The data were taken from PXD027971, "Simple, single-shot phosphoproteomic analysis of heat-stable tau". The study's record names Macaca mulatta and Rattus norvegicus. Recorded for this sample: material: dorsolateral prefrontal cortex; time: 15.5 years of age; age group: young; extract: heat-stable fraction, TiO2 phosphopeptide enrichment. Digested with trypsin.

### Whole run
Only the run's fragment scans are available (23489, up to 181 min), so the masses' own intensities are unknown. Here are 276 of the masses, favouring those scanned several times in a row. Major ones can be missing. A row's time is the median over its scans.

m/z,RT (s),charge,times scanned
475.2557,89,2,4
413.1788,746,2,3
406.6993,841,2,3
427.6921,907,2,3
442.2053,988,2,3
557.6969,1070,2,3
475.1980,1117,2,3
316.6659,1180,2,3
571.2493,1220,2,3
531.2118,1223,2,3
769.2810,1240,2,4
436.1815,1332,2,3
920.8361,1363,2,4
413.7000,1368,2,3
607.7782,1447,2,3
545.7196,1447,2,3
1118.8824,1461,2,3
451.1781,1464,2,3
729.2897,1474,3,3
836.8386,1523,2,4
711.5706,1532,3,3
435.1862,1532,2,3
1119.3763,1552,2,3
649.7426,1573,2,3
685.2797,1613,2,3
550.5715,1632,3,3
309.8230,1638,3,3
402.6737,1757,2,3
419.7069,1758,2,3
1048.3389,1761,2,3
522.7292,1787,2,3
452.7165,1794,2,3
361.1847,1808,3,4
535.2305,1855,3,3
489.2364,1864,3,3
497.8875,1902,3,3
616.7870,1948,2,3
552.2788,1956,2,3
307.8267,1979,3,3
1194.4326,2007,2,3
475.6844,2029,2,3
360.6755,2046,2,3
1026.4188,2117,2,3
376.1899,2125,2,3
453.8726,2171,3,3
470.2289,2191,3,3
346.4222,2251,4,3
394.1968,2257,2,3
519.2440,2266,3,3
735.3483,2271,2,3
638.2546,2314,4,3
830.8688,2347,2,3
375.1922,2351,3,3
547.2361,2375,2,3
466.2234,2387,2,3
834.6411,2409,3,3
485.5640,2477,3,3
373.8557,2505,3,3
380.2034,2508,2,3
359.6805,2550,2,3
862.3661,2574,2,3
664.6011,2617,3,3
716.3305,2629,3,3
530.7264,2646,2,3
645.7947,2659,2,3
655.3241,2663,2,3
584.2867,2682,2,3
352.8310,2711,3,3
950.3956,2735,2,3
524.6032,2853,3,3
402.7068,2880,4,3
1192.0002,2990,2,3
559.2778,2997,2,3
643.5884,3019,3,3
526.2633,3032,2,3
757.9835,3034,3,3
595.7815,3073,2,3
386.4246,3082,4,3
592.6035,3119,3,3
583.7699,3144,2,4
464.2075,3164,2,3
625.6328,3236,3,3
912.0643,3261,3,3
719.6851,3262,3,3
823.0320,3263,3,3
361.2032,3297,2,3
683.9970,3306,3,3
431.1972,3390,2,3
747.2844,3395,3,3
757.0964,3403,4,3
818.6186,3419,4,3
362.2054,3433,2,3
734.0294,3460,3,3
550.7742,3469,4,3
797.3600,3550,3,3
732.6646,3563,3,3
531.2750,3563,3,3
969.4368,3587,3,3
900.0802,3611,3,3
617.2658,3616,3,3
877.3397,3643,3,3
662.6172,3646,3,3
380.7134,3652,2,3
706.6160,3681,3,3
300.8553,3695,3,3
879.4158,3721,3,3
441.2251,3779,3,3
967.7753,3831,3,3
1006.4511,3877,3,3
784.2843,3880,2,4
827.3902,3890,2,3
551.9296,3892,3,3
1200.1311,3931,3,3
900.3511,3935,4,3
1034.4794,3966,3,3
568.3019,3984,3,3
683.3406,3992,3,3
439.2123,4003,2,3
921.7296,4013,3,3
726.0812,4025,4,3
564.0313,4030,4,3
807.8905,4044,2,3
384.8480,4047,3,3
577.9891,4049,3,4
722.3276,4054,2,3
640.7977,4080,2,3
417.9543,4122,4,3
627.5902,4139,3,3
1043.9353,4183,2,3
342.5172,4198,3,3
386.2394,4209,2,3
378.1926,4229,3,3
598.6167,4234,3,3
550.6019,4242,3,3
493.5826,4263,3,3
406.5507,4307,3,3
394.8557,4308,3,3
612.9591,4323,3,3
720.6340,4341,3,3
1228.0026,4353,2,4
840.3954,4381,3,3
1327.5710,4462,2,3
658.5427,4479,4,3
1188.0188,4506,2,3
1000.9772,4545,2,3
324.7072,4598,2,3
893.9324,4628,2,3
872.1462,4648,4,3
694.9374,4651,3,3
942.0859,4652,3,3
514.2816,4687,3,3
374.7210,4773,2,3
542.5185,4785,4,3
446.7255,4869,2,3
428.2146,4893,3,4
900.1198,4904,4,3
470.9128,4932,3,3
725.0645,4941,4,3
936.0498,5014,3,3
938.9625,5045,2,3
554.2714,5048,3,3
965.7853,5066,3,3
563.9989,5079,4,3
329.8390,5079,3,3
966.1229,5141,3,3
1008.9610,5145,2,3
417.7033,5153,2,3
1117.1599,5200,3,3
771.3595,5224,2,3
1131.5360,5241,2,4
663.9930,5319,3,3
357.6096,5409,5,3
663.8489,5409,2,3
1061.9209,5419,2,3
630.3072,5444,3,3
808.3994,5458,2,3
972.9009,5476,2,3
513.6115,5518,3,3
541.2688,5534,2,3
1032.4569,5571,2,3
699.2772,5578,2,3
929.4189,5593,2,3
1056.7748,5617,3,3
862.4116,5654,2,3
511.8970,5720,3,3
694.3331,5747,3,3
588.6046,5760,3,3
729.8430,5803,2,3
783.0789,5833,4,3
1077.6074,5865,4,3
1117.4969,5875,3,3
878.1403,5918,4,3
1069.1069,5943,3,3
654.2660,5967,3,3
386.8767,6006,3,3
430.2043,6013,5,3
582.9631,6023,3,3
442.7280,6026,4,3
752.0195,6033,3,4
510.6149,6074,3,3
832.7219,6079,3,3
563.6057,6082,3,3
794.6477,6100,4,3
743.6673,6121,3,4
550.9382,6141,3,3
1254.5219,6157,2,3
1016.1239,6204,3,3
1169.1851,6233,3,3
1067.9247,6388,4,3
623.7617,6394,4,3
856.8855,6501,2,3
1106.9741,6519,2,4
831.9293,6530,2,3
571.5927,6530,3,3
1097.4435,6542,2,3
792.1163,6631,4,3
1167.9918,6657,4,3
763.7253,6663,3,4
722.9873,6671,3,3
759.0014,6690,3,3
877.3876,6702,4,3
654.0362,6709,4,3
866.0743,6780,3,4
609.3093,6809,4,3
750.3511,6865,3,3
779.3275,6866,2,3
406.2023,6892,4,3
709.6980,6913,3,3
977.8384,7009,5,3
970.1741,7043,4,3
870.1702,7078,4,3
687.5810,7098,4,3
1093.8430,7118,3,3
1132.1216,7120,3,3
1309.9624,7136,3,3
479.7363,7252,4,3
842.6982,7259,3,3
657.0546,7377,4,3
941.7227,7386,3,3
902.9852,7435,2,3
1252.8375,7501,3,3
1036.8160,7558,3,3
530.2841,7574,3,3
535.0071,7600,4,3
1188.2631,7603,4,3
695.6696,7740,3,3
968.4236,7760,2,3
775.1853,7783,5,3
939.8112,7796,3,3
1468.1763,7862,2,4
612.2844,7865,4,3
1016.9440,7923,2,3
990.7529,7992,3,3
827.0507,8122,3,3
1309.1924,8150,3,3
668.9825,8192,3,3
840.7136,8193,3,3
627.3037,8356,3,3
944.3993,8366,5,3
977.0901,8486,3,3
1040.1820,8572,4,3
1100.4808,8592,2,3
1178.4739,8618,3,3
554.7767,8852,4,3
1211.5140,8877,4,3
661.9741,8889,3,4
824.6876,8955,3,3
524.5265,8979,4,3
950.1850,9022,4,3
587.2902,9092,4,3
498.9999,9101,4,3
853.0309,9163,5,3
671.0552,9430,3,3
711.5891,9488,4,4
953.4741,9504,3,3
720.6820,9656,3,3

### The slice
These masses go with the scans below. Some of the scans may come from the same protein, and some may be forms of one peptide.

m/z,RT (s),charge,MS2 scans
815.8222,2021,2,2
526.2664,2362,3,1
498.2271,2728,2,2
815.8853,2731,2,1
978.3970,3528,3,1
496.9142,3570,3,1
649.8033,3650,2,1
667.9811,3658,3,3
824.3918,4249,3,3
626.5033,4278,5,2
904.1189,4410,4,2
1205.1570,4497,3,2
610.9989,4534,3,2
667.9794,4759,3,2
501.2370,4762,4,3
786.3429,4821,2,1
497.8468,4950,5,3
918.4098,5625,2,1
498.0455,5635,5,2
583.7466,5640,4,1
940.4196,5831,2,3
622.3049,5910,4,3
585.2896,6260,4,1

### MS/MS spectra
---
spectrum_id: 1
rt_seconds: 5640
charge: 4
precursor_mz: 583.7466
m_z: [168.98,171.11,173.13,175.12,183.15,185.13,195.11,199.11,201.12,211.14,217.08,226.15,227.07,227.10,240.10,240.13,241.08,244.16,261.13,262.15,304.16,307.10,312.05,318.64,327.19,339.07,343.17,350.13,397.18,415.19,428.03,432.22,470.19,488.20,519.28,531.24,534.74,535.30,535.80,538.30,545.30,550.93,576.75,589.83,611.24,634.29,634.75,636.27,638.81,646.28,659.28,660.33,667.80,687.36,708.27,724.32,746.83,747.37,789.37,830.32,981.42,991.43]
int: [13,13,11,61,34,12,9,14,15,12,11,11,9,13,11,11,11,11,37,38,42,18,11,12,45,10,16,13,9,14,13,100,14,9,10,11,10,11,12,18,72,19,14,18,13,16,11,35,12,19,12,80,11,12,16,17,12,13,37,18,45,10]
Peak assignments:
432.22,y(3)
660.33,y(5)
545.30,y(4)
175.12,y(1)
304.16,y(2)
789.37,y(6)
646.28,b(6)
830.32,b(8)-H3PO4
708.27,b(12)²⁺
415.19,y(3)-NH3
659.28,b(12)-H3PO4²⁺
217.08,b(2)
634.75,b(11)²⁺
Plausible peptides:
- TDRGTDDS(+79.97)PKDFQEDLQER	fairly confident

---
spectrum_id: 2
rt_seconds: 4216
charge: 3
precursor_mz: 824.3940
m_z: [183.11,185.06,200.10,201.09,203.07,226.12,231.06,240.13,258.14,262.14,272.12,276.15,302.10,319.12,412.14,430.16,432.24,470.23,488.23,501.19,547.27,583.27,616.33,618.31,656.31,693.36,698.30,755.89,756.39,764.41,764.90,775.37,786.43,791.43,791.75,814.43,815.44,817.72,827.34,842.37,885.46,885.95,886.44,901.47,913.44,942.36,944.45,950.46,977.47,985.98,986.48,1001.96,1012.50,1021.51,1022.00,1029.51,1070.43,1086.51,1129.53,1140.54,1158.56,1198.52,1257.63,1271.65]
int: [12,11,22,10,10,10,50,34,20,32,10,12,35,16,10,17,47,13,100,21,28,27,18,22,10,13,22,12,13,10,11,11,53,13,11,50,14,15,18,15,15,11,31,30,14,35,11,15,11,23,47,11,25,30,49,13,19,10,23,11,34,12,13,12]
Peak assignments:
231.06,b(2)
814.43,y(8)
1022.00,y(20)²⁺ isotope
432.24,y(4)
302.10,b(3)
1021.51,y(20)²⁺
547.27,y(5)
1012.50,y(20)-H2O²⁺
985.98,y(19)²⁺
1129.53,y(11)
618.31,y(6)
501.19,b(5)
258.14,y(2)-H2O
430.16,b(4)
885.46,y(9)
950.46,y(18)²⁺
1257.63,y(12)
693.36,y(13)²⁺
276.15,y(2)
885.95,y(17)²⁺
977.47,y(19)-NH3²⁺
203.07,a(2)
412.14,b(4)-H2O
272.12,AAE internal
Plausible peptides:
- DDAQAAEAEANKKDEAPVADGVEK	fairly confident

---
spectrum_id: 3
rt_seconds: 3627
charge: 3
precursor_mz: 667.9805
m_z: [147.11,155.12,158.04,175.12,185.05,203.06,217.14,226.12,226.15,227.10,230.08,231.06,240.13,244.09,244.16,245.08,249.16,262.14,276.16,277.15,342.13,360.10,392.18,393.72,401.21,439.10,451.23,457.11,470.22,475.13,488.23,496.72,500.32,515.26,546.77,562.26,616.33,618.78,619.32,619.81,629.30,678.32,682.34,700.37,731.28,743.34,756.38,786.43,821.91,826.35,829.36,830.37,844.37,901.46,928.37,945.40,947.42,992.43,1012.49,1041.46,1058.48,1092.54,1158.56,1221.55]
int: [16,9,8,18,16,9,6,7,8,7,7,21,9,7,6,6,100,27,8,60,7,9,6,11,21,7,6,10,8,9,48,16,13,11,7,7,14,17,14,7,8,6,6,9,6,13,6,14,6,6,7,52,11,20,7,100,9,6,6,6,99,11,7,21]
Peak assignments:
488.23,y(4)
262.14,y(2)
231.06,b(2)
901.46,y(8)
147.11,y(1)
786.43,y(7)
616.33,y(5)
393.72,y(7)²⁺
844.37,b(7)
515.26,y(9)²⁺
457.11,b(4)-H2O
203.06,a(2)
360.10,b(3)
700.37,y(12)²⁺
475.13,b(4)
470.22,y(4)-H2O
1158.56,y(10)
342.13,PED internal
1012.49,y(9)-NH3
731.28,b(6)
826.35,b(7)-H2O
451.23,y(8)²⁺
821.91,y(14)²⁺
Plausible peptides:
- N(+0.98)DEDQKIEQDGIKPEDK	confident

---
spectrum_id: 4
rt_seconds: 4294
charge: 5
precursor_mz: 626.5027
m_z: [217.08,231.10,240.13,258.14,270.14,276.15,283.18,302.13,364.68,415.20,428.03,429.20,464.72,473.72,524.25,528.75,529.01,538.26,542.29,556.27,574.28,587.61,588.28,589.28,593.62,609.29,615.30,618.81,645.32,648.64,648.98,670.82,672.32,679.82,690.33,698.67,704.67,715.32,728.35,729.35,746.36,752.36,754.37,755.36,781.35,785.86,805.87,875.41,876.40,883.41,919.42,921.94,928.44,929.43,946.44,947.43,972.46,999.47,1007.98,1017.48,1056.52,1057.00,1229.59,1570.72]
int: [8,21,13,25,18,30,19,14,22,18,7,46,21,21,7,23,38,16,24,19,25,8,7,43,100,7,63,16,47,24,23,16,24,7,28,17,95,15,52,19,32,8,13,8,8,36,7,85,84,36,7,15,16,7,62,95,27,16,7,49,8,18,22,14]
Peak assignments:
947.43,y(9)
704.67,y(21)³⁺
875.41,b(9)
876.40,y(8)
615.30,y(12)²⁺
946.44,b(10)
728.35,y(22)³⁺
1017.48,b(11)
645.32,b(7)
429.20,b(9)-H2O²⁺
589.28,y(5)
785.86,y(15)²⁺
746.36,b(8)
276.15,y(2)
690.33,y(6)
972.46,y(19)²⁺
258.14,y(2)-H2O
574.28,b(6)
542.29,PATGSK internal
648.64,y(19)³⁺
672.32,b(15)²⁺
364.68,b(8)-H2O²⁺
1229.59,y(12)
473.72,b(10)²⁺
231.10,TE internal
464.72,b(10)-H2O²⁺
556.27,b(6)-H2O
729.35,b(8)-NH3
283.18,PGK internal
270.14,PAT internal
538.26,y(10)²⁺
999.47,b(11)-H2O
670.82,y(13)-H2O²⁺
928.44,b(10)-H2O
921.94,y(18)²⁺
302.13,ATE internal
1570.72,y(15)
240.13,AAP internal
217.08,SE internal
1056.52,y(21)²⁺
1007.98,y(20)²⁺
929.43,b(10)-NH3
679.82,y(13)²⁺
524.25,y(15)³⁺
Plausible peptides:
- KGEGTTATEAAPATGSKPDEPGKAGETPSEEK	confident

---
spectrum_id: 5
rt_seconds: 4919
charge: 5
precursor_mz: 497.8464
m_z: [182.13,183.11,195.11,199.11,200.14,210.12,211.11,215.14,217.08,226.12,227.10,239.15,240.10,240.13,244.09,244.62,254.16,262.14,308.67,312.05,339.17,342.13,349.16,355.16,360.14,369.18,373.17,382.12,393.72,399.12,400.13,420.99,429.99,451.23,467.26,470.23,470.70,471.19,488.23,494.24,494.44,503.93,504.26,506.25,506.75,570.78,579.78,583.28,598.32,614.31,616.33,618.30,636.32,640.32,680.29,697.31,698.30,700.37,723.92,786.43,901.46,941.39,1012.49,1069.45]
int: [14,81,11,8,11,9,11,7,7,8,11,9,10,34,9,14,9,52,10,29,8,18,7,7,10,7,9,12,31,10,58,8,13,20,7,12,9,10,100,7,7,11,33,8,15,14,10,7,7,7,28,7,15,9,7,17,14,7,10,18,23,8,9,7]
Relative to scan 3, this peptide measures about 483.28 Da heavier. Recurring here: that scan's y(2), y(4), y(5), y(7), y(7)²⁺, y(8), y(8)²⁺ and y(12)²⁺.
Peak assignments:
488.23,y(4)
262.14,y(2)
393.72,y(7)²⁺
616.33,y(5)
901.46,y(8)
451.23,y(8)²⁺
342.13,PED internal
786.43,y(7)
697.31,b(6)-NH3
636.32,y(11)²⁺
506.75,y(9)-NH3²⁺
244.62,y(4)²⁺
570.78,y(10)-H2O²⁺
200.14,a(2)
227.10,PE internal
211.11,b(2)-NH3
579.78,y(10)²⁺
308.67,y(5)²⁺
471.19,b(8)-NH3²⁺
1012.49,y(9)-NH3
373.17,y(3)-H2O
210.12,b(2)-H2O
244.09,DQ internal
470.70,b(8)-H2O²⁺
339.17,b(3)-H2O
199.11,PE-CO internal
941.39,b(8)-NH3
506.25,y(9)-H2O²⁺
700.37,y(12)²⁺
1069.45,b(9)-NH3
598.32,y(5)-H2O
494.24,parent-H2O⁵⁺
349.16,b(6)-NH3²⁺
494.44,parent-NH3⁵⁺
Plausible peptides:
- QVEKNDEDQKIEQDGIKPEDK	fairly confident

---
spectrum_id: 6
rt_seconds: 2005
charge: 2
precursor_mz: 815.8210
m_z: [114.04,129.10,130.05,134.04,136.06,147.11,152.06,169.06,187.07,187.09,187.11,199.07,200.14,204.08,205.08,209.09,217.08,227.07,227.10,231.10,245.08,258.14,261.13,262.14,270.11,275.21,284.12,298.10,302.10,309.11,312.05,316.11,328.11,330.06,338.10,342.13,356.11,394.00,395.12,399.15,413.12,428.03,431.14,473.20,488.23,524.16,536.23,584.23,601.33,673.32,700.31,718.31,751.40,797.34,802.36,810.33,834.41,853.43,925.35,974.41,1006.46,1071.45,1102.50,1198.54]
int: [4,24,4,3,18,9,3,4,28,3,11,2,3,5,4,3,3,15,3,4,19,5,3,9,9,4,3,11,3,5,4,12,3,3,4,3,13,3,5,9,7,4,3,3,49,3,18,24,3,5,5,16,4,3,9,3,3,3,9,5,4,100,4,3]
Peak assignments:
1071.45,y(10)
488.23,y(4)
187.07,EG internal
584.23,PGDEGQ internal
129.10,y(1)-H2O
245.08,b(2)
536.23,y(10)²⁺
227.07,b(2)-H2O
356.11,b(3)-H2O
316.11,EGE internal
298.10,EGE-H2O internal
270.11,PGD internal
262.14,y(2)
399.15,EPGD internal
802.36,y(7)
147.11,y(1)
673.32,y(6)
974.41,y(9)
169.06,EG-H2O internal
209.09,EP-H2O internal
342.13,PED internal
431.14,b(4)
217.08,a(2)
227.10,EP internal
302.10,DEG internal
284.12,GEP internal
Plausible peptides:
- EDEGEPGDEGQPEDK	confident

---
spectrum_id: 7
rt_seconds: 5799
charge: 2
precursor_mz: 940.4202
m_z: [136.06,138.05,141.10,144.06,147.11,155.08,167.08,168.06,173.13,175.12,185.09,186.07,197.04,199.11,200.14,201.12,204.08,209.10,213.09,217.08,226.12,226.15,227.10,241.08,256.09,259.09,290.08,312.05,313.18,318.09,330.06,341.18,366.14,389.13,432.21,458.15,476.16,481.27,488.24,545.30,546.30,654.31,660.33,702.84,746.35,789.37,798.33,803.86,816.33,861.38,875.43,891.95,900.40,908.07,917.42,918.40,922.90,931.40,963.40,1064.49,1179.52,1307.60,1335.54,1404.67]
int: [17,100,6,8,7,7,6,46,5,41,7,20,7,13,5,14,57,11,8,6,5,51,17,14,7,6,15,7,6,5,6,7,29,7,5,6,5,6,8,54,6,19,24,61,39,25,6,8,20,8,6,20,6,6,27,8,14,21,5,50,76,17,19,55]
Relative to scan 1, this peptide measures about 452.13 Da lighter. Recurring here: scan 1's y(1), y(3), y(4), y(5) and y(6).
Peak assignments:
1179.52,y(9)
702.84,y(11)²⁺
1404.67,y(11)
545.30,y(4)
226.15,PK internal
1064.49,y(8)
175.12,y(1)
746.35,y(12)²⁺
917.42,y(7)
789.37,y(6)
660.33,y(5)
931.40,parent-H2O²⁺
816.33,b(8)
654.31,y(10)²⁺
1335.54,b(12)
1307.60,y(10)
861.38,y(14)²⁺
803.86,y(13)²⁺
488.24,PKDF internal
256.09,b(3)-H2O
185.09,SP internal
389.13,b(4)
341.18,PKD internal
900.40,y(7)-NH3
167.08,SP-H2O internal
217.08,TD internal
798.33,b(8)-H2O
458.15,b(5)-H2O
313.18,SPK internal
318.09,DDS internal
476.16,b(5)
963.40,b(9)
432.21,y(3)
Plausible peptides:
- GTDDSPKDFQEDLQER	confident

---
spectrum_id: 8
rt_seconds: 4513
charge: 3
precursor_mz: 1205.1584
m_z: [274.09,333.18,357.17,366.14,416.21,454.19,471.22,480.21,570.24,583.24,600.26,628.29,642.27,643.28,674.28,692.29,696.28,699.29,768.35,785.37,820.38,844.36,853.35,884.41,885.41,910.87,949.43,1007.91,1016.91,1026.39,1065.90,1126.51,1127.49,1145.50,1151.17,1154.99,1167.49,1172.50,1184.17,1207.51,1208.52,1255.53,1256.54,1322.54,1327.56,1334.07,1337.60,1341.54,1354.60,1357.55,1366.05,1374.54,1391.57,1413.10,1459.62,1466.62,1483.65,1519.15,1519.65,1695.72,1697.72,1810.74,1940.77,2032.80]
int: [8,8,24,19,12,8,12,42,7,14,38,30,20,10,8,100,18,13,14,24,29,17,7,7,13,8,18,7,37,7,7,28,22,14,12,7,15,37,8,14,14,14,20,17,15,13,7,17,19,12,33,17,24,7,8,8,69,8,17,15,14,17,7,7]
Peak assignments:
692.29,y(6)
1483.65,b(13)
480.21,y(4)
600.26,b(5)
1172.50,parent-H3PO4³⁺
1016.91,y(18)-H3PO4²⁺
1366.05,y(24)-H3PO4²⁺
628.29,y(6)-CH4SO
820.38,y(7)
1126.51,b(10)
785.37,b(7)
357.17,b(3)
1391.57,y(12)-H3PO4
1256.54,b(11) isotope
642.27,PDDEGK internal
1354.60,b(12)
949.43,y(8)
696.28,y(12)-H3PO4²⁺
1810.74,b(16)
1322.54,y(11)
1519.65,y(13)-H3PO4
1695.72,b(15)
583.24,b(5)-NH3
1208.52,y(10) isotope
768.35,b(7)-NH3
1207.51,y(10)
1255.53,b(11)
699.29,PEDEVE internal
416.21,y(4)-CH4SO
471.22,b(4)
674.28,y(6)-H2O
333.18,y(3)
910.87,y(16)-H3PO4²⁺
454.19,b(4)-NH3
1466.62,b(13)-NH3
1065.90,y(18)²⁺
853.35,y(15)-H3PO4²⁺
1337.60,b(12)-NH3
570.24,PEDEV internal
1154.99,b(21)-H3PO4²⁺
2032.80,y(18)-H3PO4
Plausible peptides:
- NLENEGKPEDEVEPDDEGKS(+79.97)DEEEKPDM(+15.99)EGK	confident

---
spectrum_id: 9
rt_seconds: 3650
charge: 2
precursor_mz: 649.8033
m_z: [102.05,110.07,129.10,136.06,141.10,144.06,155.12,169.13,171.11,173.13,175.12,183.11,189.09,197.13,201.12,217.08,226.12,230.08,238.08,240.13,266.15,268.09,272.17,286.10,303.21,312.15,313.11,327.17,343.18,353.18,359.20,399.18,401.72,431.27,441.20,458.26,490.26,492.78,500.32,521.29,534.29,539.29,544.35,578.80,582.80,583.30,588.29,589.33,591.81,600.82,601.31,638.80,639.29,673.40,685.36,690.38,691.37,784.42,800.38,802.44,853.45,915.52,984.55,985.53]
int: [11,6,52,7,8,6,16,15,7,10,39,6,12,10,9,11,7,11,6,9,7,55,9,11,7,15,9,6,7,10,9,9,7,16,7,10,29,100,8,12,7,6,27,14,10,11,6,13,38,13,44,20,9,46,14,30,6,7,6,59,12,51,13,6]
Peak assignments:
492.78,y(8)-H3PO4²⁺
802.44,y(6)
915.52,y(7)
673.40,y(5)
175.12,y(1)
544.35,y(4)
431.27,y(3)
600.82,parent-H3PO4²⁺
189.09,a(2)
102.05,immonium E
286.10,b(3)-H3PO4
217.08,b(2)
458.26,y(7)²⁺
399.18,b(4)-H3PO4
303.21,y(2)
401.72,y(6)²⁺
784.42,y(6)-H2O
Plausible peptides:
- DTS(+79.97)LEELQKR	confident

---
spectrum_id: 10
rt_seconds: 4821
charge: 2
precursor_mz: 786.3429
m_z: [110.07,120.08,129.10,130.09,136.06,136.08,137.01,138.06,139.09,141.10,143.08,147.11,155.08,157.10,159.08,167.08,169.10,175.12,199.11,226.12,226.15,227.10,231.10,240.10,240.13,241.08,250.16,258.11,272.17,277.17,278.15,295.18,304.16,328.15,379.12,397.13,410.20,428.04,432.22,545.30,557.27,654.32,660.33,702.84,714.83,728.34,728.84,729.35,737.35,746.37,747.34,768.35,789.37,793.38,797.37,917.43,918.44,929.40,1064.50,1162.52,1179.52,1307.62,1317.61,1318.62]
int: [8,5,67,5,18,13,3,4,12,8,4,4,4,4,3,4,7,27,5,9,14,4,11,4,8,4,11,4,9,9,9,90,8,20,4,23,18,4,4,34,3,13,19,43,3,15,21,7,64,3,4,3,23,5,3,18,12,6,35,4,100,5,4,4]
Relative to scan 1, the neutral mass is about 760.29 Da lighter. Recurring here: that scan's y(1), y(2), y(3), y(4), y(5) and y(6).
Peak assignments:
1179.52,y(9)
295.18,b(3)-H3PO4
737.35,parent-H3PO4²⁺
702.84,y(11)²⁺
1064.50,y(8)
545.30,y(4)
175.12,y(1)
789.37,y(6)
660.33,y(5)
917.43,y(7)
410.20,b(4)-H3PO4
226.15,PK internal
654.32,y(10)²⁺
304.16,y(2)
929.40,b(8)-H3PO4
120.08,immonium F
1307.62,y(10)
258.11,QE internal
1162.52,y(9)-NH3
240.10,QE-H2O internal
432.22,y(3)
167.08,b(2)-H3PO4
557.27,b(5)-H3PO4
Plausible peptides:
- S(+79.97)PKDFQEDLQER	confident

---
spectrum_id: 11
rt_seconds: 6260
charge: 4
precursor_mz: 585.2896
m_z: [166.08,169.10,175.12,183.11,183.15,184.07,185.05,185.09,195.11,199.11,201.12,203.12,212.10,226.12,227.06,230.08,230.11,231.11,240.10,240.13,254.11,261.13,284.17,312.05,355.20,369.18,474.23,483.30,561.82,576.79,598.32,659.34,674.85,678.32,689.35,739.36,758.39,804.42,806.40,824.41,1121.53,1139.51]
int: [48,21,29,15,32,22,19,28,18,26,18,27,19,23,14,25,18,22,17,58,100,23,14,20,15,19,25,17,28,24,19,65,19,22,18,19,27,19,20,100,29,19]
Peak assignments:
824.41,y(7)
561.82,y(10)²⁺
230.08,b(2)
806.40,y(7)-H2O
598.32,y(5)
804.42,y(14)²⁺
739.36,y(13)-NH3²⁺
674.85,y(12)-NH3²⁺
483.30,y(4)
355.20,y(3)
284.17,y(2)
Plausible peptides:
- NDEDQKIEQDGIKPEDKAHK as its M+1 isotope	fairly confident

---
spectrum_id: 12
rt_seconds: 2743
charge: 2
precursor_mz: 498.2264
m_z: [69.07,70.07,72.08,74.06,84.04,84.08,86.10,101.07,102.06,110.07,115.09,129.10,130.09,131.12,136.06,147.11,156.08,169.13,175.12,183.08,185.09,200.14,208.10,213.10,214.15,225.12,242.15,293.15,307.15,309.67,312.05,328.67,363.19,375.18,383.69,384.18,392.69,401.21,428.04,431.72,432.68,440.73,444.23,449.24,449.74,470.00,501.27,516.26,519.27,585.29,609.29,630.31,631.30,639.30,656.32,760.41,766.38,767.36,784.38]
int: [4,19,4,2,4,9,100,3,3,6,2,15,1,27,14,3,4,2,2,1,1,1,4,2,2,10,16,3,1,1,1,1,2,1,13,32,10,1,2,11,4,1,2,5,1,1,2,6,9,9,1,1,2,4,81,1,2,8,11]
Peak assignments:
86.10,immonium L/I
656.32,y(6)-H3PO4
242.15,b(2)
784.38,y(7)-H3PO4
225.12,b(2)-NH3
392.69,y(7)-H3PO4²⁺
585.29,y(5)-H3PO4
110.07,immonium H
516.26,y(4)
449.24,parent-H3PO4²⁺
156.08,y(1)
432.68,y(7)-H2O²⁺
84.04,immonium Q-NH3
293.15,y(5)-H3PO4²⁺
101.07,immonium Q
214.15,a(2)
213.10,y(2)
328.67,y(6)-H3PO4²⁺
Plausible peptides:
- IQAS(+79.97)FRGH	confident

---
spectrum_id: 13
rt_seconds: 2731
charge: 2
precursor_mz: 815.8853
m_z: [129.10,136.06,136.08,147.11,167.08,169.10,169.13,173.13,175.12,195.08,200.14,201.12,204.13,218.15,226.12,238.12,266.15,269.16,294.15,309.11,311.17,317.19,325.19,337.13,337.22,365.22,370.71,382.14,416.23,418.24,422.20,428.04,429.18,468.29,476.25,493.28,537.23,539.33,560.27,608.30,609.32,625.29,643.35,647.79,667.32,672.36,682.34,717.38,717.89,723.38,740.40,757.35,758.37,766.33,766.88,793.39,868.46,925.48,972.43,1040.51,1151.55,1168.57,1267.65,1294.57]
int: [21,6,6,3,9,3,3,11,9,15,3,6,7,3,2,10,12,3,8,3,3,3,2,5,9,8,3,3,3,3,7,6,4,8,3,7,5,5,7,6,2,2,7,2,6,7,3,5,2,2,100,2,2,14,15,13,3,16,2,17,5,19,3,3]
Peak assignments:
740.40,y(7)
1168.57,y(11)
1040.51,y(10)
925.48,y(9)
793.39,b(8)-H3PO4
266.15,b(3)-H3PO4
175.12,y(1)
365.22,b(4)-H3PO4
643.35,y(6)
493.28,b(5)-H3PO4
608.30,b(6)-H3PO4
1151.55,y(11)-NH3
429.18,QDGQ internal
868.46,y(8)
418.24,y(4)
370.71,y(7)²⁺
317.19,y(3)
1267.65,y(12)
169.10,b(2)-H3PO4
757.35,y(14)-H2O²⁺
325.19,PVQ internal
723.38,y(7)-NH3
226.12,QP internal
Plausible peptides:
- VS(+79.97)PVQDGQPPQTAAR	confident

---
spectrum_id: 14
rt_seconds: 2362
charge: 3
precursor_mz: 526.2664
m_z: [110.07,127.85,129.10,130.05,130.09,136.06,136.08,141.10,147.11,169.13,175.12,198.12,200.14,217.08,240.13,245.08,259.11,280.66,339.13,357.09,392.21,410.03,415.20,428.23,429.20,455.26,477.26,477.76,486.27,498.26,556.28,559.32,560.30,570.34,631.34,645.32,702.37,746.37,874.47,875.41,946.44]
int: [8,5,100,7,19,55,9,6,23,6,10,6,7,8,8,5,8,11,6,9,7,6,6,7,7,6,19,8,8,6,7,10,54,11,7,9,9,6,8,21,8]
Relative to scan 4, this peptide measures about 1551.70 Da lighter. The peaks in common include that scan's b(7), b(8) and b(9).
Peak assignments:
129.10,y(1)-H2O
560.30,y(6)
147.11,y(1)
875.41,b(9)
130.09,y(1)-NH3
280.66,y(6)²⁺
645.32,b(7)
702.37,y(8)
240.13,AAP internal
631.34,y(7)
392.21,y(4)
556.28,b(6)-H2O
429.20,b(9)-H2O²⁺
746.37,b(8)
Plausible peptides:
- KGEGTTATEAAPATGSK	fairly confident

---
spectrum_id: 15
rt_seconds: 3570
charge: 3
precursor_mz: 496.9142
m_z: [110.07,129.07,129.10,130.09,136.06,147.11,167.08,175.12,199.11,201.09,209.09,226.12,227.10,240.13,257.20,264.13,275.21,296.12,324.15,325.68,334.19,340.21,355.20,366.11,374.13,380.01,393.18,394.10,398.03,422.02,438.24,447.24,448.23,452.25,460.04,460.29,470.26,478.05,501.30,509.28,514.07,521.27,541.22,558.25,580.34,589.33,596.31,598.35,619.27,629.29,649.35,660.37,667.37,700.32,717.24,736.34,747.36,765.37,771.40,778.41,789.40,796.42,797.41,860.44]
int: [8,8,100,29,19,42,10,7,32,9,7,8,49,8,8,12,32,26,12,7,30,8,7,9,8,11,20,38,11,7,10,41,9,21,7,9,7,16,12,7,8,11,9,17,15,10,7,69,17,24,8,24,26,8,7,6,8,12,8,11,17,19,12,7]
Peak assignments:
129.10,y(1)-H2O
227.10,b(2)-NH3
147.11,y(1)
275.21,y(2)
130.09,y(1)-NH3
660.37,y(6)
629.29,b(6)
789.40,y(7)
558.25,b(5)
521.27,y(10)-H2O²⁺
589.33,y(5)
460.29,y(4)
541.22,b(5)-NH3
771.40,y(7)-H2O
700.32,b(7)
226.12,b(2)-H2O
257.20,y(2)-H2O
860.44,y(8)
Plausible peptides:
- KDDAQAAEAEANKK	confident

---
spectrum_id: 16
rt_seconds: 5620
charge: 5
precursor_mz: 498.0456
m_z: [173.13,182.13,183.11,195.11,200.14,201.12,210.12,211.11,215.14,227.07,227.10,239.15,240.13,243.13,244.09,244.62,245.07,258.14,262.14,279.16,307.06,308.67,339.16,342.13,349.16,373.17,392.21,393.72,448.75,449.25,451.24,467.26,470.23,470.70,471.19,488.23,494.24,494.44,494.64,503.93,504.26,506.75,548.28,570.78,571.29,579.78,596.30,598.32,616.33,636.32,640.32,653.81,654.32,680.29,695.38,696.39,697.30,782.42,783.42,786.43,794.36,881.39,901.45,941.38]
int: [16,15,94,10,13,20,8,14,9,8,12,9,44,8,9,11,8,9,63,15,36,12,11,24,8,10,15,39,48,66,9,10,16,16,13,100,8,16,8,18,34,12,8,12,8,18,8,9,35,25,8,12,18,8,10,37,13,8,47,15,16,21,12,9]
Peak assignments:
488.23,y(4)
262.14,y(2)
240.13,EK-H2O internal
393.72,y(7)²⁺
616.33,y(5)
636.32,y(11)²⁺
342.13,PED internal
579.78,y(10)²⁺
470.70,b(8)-H2O²⁺
494.44,parent-NH3⁵⁺
786.43,y(7)
211.11,b(2)-NH3
200.14,a(2)
471.19,b(8)-NH3²⁺
570.78,y(10)-H2O²⁺
308.67,y(5)²⁺
506.75,y(9)-NH3²⁺
901.45,y(8)
227.10,PE internal
244.62,y(4)²⁺
339.16,b(3)-H2O
373.17,y(3)-H2O
451.24,y(8)²⁺
941.38,b(8)-NH3
258.14,EK internal
244.09,DQ internal
215.14,IE-CO internal
598.32,y(5)-H2O
548.28,y(14)³⁺
227.07,DE-H2O internal
210.12,b(2)-H2O
245.07,DE internal
494.64,parent-NH3⁵⁺ isotope
243.13,IE internal
349.16,b(6)-NH3²⁺
494.24,parent-H2O⁵⁺
Plausible peptides:
- QVEKNDEDQKIEQDGIKPEDK as its M+1 isotope	leaning
- QVEKN(+0.98)DEDQKIEQDGIKPEDK	doubtful

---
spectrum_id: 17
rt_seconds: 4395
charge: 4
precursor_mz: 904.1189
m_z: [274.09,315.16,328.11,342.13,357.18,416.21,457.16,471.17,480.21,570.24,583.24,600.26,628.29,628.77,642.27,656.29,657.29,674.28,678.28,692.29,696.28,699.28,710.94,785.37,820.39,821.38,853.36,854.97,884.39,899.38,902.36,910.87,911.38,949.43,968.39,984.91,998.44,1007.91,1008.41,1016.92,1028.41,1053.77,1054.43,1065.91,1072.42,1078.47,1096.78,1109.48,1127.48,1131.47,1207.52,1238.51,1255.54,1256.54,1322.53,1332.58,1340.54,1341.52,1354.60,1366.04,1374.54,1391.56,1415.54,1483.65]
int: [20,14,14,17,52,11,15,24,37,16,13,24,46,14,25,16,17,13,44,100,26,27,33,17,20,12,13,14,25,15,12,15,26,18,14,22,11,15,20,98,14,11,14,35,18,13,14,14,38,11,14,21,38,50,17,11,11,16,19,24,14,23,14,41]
The same neutral mass as scan 8, in a different charge state, but 2 min earlier. The peaks in common include scan 8's b(13), y(4), y(6), y(7), y(8), y(10), y(11) and y(18)²⁺.
Peak assignments:
692.29,y(6)
1016.92,y(18)-H3PO4²⁺
357.18,b(3)
1256.54,b(11) isotope
628.29,y(6)-CH4SO
1483.65,b(13)
1255.54,b(11)
480.21,y(4)
1065.91,y(18)²⁺
710.94,y(18)³⁺
699.28,PEDEVE internal
911.38,y(16)-H3PO4²⁺ isotope
696.28,y(12)-H3PO4²⁺
642.27,PDDEGK internal
600.26,b(5)
1366.04,y(24)-H3PO4²⁺
1391.56,y(12)-H3PO4
1238.51,b(11)-NH3
820.39,y(7)
1354.60,b(12)
949.43,y(8)
785.37,b(7)
657.29,b(6)
342.13,PED internal
1322.53,y(11)
570.24,PEDEV internal
910.87,y(16)-H3PO4²⁺
457.16,EPDD internal
328.11,PDD internal
1207.52,y(10)
968.39,y(17)-H3PO4²⁺
315.16,y(3)-H2O
1109.48,b(10)-NH3
1078.47,y(9)
674.28,y(6)-H2O
853.36,y(15)-H3PO4²⁺
583.24,b(5)-NH3
902.36,y(15)²⁺
416.21,y(4)-CH4SO
Plausible peptides:
- NLENEGKPEDEVEPDDEGKS(+79.97)DEEEKPDM(+15.99)EGK	confident

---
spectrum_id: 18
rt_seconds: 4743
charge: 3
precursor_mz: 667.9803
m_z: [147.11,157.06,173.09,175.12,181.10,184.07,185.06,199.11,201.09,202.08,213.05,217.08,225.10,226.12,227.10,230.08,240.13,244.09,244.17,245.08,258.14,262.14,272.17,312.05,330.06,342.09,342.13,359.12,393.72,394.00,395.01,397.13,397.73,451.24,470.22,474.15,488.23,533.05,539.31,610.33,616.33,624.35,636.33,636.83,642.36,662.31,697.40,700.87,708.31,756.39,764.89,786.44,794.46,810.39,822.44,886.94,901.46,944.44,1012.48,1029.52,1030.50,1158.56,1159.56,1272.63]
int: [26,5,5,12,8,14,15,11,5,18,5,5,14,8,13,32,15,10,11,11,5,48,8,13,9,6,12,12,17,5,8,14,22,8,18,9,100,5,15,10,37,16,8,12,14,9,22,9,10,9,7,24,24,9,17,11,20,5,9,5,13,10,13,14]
Same precursor as scan 3, but 19 min later. A modification may sit on another residue here, which would move the fragments between the two sites. Shared peaks include scan 3's y(1), y(2), y(4), y(5), y(7), y(7)²⁺, y(8) and y(8)²⁺.
Peak assignments:
488.23,y(4)
262.14,y(2)
616.33,y(5)
230.08,b(2)
147.11,y(1)
786.44,y(7)
901.46,y(8)
470.22,y(4)-H2O
202.08,a(2)
393.72,y(7)²⁺
1272.63,y(11)
227.10,PE internal
1159.56,y(10)
1030.50,y(9)
359.12,b(3)
636.83,y(11)²⁺
342.13,PED internal
245.08,DE internal
199.11,PE-CO internal
886.94,y(15)²⁺
244.09,DQ internal
474.15,b(4)
756.39,y(13)-NH3²⁺
662.31,parent-NH3³⁺
700.87,y(12)²⁺
1012.48,y(9)-H2O
451.24,y(8)²⁺
764.89,y(13)²⁺
342.09,b(3)-NH3
944.44,y(16)²⁺
217.08,DE-CO internal
213.05,b(2)-NH3
Plausible peptides:
- NDEDQKIEQ(+0.98)DGIKPEDK	fairly confident

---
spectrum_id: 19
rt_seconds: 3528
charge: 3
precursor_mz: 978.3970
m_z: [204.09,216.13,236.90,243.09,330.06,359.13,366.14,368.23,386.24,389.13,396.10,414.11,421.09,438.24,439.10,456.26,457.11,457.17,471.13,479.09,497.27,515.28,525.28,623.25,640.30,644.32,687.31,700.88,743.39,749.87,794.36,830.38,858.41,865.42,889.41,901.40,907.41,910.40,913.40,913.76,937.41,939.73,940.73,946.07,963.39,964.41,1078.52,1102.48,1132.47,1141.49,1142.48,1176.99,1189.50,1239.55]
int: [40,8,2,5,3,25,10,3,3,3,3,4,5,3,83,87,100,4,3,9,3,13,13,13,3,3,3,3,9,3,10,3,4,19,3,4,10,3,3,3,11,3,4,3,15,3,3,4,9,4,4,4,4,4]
Peak assignments:
456.26,y(4)
865.42,y(8)-H3PO4
963.39,y(8)
525.28,y(5)-H3PO4
623.25,y(5)
515.28,b(5)
794.36,b(14)²⁺
743.39,b(7)
1102.48,b(10)
858.41,b(8)
368.23,b(4)-H2O
497.27,b(5)-H2O
644.32,b(6)
386.24,b(4)
640.30,y(6)-H3PO4
438.24,y(4)-H2O
687.31,b(12)²⁺
Plausible peptides:
- LGSKEEVDEDRDVDESS(+79.97)PQDS(+79.97)PPSR	fairly confident
- LGSKEEVDEDRDVDES(+79.97)SPQDS(+79.97)PPSR	doubtful
The site of the modification is ambiguous.

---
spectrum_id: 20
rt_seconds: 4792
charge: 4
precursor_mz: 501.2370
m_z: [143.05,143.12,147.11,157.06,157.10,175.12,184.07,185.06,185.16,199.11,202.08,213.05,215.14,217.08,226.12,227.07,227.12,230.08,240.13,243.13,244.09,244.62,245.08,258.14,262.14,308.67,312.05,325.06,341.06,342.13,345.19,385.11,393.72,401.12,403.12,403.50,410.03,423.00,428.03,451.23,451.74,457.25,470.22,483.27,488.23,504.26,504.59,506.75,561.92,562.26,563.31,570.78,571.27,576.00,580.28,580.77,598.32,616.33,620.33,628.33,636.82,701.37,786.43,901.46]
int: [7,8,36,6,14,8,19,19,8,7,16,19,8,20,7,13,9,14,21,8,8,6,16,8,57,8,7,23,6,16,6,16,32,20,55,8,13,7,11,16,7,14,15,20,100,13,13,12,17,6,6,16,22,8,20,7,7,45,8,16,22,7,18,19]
Same neutral mass as scan 18, at another charge. The peaks in common include that scan's y(2), y(4), y(5), y(7), y(7)²⁺, y(8), y(8)²⁺ and y(11)²⁺.
Peak assignments:
488.23,y(4)
262.14,y(2)
616.33,y(5)
147.11,y(1)
393.72,y(7)²⁺
636.82,y(11)²⁺
571.27,y(10)-H2O²⁺
217.08,DE-CO internal
580.28,y(10)²⁺
901.46,y(8)
213.05,b(2)-NH3
786.43,y(7)
202.08,a(2)
451.23,y(8)²⁺
245.08,DE internal
342.13,PED internal
470.22,y(4)-H2O
230.08,b(2)
227.07,DE-H2O internal
506.75,y(9)-H2O²⁺
215.14,IE-CO internal
243.13,IE internal
308.67,y(5)²⁺
244.09,DQ internal
598.32,y(5)-H2O
244.62,y(4)²⁺
Plausible peptides:
- NDEDQKIEQ(+0.98)DGIKPEDK	leaning
- NDEDQKIEQDGIKPEDK as its M+1 isotope	doubtful
- NDEDQ(+0.98)KIEQDGIKPEDK	doubtful

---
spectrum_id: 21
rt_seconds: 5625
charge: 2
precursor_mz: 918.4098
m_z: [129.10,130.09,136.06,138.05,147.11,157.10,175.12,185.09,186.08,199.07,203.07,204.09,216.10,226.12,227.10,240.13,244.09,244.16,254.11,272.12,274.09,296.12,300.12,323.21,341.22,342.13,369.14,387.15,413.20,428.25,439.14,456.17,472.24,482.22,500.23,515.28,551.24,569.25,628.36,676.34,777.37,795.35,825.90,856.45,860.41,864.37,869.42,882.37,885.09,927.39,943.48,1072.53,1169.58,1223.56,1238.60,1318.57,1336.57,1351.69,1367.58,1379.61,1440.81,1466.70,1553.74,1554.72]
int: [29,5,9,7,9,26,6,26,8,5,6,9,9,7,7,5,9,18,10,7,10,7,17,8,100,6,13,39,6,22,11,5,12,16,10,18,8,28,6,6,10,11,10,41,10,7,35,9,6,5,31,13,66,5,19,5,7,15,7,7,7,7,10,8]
Peak assignments:
341.22,y(3)
1169.58,y(11)
856.45,y(8)
387.15,b(4)
869.42,parent-H3PO4²⁺
943.48,y(9)
129.10,y(1)-H2O
569.25,b(6)-H3PO4
157.10,a(2)
185.09,b(2)
428.25,y(4)
1238.60,y(12)-H3PO4
244.16,y(2)
515.28,y(5)
300.12,PSD internal
482.22,b(5)-H2O
1351.69,y(13)-H3PO4
1072.53,y(10)
369.14,b(4)-H2O
472.24,a(5)
795.35,b(8)-H3PO4
1553.74,y(15)-H3PO4
825.90,y(16)-H3PO4²⁺
500.23,b(5)
254.11,b(3)-H2O
147.11,y(1)
882.37,b(9)-H3PO4
323.21,y(3)-H2O
1336.57,y(12)
272.12,b(3)
227.10,PE internal
1466.70,y(14)-H3PO4
676.34,y(13)-H3PO4²⁺
413.20,PSDL internal
203.07,SD internal
628.36,y(6)
1223.56,b(12)-H3PO4
1318.57,y(12)-H2O
130.09,y(1)-NH3
Plausible peptides:
- SPSDLS(+79.97)PESPMLSSPPK	confident

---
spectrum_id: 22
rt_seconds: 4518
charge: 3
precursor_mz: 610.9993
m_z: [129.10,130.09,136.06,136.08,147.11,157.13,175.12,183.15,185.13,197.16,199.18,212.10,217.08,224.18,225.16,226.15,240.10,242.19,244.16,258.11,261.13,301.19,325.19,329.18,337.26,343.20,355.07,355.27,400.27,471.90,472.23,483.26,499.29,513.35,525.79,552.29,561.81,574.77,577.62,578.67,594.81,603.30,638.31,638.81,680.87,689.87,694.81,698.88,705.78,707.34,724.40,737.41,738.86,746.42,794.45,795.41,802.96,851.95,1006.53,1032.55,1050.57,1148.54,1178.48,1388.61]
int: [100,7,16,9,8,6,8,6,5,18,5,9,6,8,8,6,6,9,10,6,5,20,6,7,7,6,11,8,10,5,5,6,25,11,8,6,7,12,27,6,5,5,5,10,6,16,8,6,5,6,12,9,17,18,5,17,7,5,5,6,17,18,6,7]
Peak assignments:
129.10,y(1)-H2O
499.29,y(5)
301.19,y(3)
746.42,y(15)-H3PO4²⁺
1148.54,y(10)
795.41,y(15)²⁺
1050.57,y(10)-H3PO4
738.86,y(14)²⁺
689.87,y(14)-H3PO4²⁺
574.77,y(10)²⁺
244.16,y(2)
242.19,b(2)
224.18,b(2)-H2O
147.11,y(1)
355.27,b(3)
525.79,y(10)-H3PO4²⁺
225.16,b(2)-NH3
802.96,y(16)-H3PO4²⁺
130.09,y(1)-NH3
337.26,b(3)-H2O
329.18,GTAV internal
325.19,VPQ internal
343.20,IGTA internal
226.15,y(2)-H2O
851.95,y(16)²⁺
Plausible peptides:
- KLIGTAVPQRTS(+79.97)PTGPK	fairly confident
- KLIGTAVPQRT(+79.97)SPTGPK	doubtful
The site of the modification is ambiguous.

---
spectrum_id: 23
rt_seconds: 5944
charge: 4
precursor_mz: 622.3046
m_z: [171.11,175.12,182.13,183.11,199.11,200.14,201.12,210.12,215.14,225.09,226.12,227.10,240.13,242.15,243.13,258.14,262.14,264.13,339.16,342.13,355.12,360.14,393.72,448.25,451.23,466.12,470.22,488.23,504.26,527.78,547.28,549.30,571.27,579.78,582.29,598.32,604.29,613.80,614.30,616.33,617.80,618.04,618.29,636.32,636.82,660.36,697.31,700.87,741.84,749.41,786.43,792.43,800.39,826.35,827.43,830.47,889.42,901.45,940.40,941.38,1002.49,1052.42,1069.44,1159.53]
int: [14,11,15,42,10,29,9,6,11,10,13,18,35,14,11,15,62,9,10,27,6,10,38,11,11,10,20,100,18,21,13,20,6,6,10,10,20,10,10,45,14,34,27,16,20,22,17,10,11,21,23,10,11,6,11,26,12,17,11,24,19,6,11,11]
Peak assignments:
488.23,y(4)
262.14,y(2)
616.33,y(5)
393.72,y(7)²⁺
240.13,EK-H2O internal
618.04,parent-NH3⁴⁺ isotope
200.14,a(2)
342.13,PED internal
618.29,parent-NH3⁴⁺ 2nd isotope
941.38,b(8)-NH3
786.43,y(7)
470.22,y(4)-H2O
636.82,y(11)²⁺ isotope
227.10,PE internal
697.31,b(6)-NH3
901.45,y(8)
636.32,y(11)²⁺
258.14,EK internal
171.11,GI internal
617.80,parent-NH3⁴⁺
1069.44,b(9)-NH3
243.13,IE internal
451.23,y(8)²⁺
940.40,b(8)-H2O
215.14,IE-CO internal
598.32,y(5)-H2O
199.11,PE-CO internal
582.29,b(5)-NH3
339.16,b(3)-H2O
210.12,b(2)-H2O
579.78,y(10)²⁺
571.27,y(10)-NH3²⁺
826.35,b(7)-NH3
Plausible peptides:
- QVEKNDEDQKIEQDGIKPEDK as its M+1 isotope	leaning
- QVEKNDEDQKIEQ(+0.98)DGIKPEDK	doubtful
A deamidated peptide is hard to tell from a heavier isotope of the unmodified one.

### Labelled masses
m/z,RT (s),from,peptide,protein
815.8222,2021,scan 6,EDEGEPGDEGQPEDK,TCEAL6
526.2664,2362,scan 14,KGEGTTATEAAPATGSK,Neuromodulin (G7MKD0)
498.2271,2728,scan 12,IQAS(+79.97)FRGH,Neuromodulin (G7MKD0) (or a close relative)
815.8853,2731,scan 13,VS(+79.97)PVQDGQPPQTAAR,MAPT
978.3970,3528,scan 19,LGSKEEVDEDRDVDESS(+79.97)PQDS(+79.97)PPSR (site uncertain),MAPT
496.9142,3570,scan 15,KDDAQAAEAEANKK,Neuromodulin (G7MKD0)
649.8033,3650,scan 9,DTS(+79.97)LEELQKR,STMN3
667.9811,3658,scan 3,N(+0.98)DEDQKIEQDGIKPEDK,Neuromodulin (G7MKD0)
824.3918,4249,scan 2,DDAQAAEAEANKKDEAPVADGVEK,Neuromodulin (G7MKD0)
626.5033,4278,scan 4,KGEGTTATEAAPATGSKPDEPGKAGETPSEEK,Neuromodulin (G7MKD0)
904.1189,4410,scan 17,NLENEGKPEDEVEPDDEGKS(+79.97)DEEEKPDM(+15.99)EGK,TCEAL6
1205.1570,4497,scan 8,NLENEGKPEDEVEPDDEGKS(+79.97)DEEEKPDM(+15.99)EGK,TCEAL6
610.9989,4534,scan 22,KLIGTAVPQRTS(+79.97)PTGPK (site uncertain),MAPRE3
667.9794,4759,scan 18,NDEDQKIEQ(+0.98)DGIKPEDK,Neuromodulin (G7MKD0)
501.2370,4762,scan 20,NDEDQKIEQ(+0.98)DGIKPEDK (modification uncertain),Neuromodulin (G7MKD0)
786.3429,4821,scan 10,S(+79.97)PKDFQEDLQER,TCEAL6
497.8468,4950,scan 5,QVEKNDEDQKIEQDGIKPEDK,a variant or close relative of Neuromodulin (G7MKD0)
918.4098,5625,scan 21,SPSDLS(+79.97)PESPMLSSPPK,STMN3
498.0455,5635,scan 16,QVEKNDEDQKIEQDGIKPEDK as its M+1 isotope (modification uncertain),a variant or close relative of Neuromodulin (G7MKD0)
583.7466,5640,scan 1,TDRGTDDS(+79.97)PKDFQEDLQER,TCEAL6
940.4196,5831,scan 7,GTDDSPKDFQEDLQER,TCEAL6
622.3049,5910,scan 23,QVEKNDEDQKIEQDGIKPEDK as its M+1 isotope (uncertain),"a variant or close relative of Neuromodulin (G7MKD0), if the peptide is right"
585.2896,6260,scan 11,NDEDQKIEQDGIKPEDKAHK as its M+1 isotope,Neuromodulin (G7MKD0)

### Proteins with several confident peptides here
- Scans 1, 6, 7, 8, 10 and 17: 5 peptides of Transcription elongation factor A like 6 (TCEAL6, F6V1R2). These scans cover residues 11-41, 49-63 and 114-132 of its 200 residues.
- Scans 2, 3, 4, 5, 11, 12, 14, 15, 16, 18 and 20: 8 peptides of Neuromodulin (EGK_11312, G7MKD0) or of its close relatives. Scan 23 may belong here too.
- Scans 9 and 21: 2 peptides of Stathmin (STMN3, F6V0C3). These scans cover residues 64-80 and 83-92 of its 184 residues.
- Scans 13 and 19: 2 peptides of Microtubule-associated protein (MAPT, F6R387). These scans cover residues 212-251 of its 776 residues.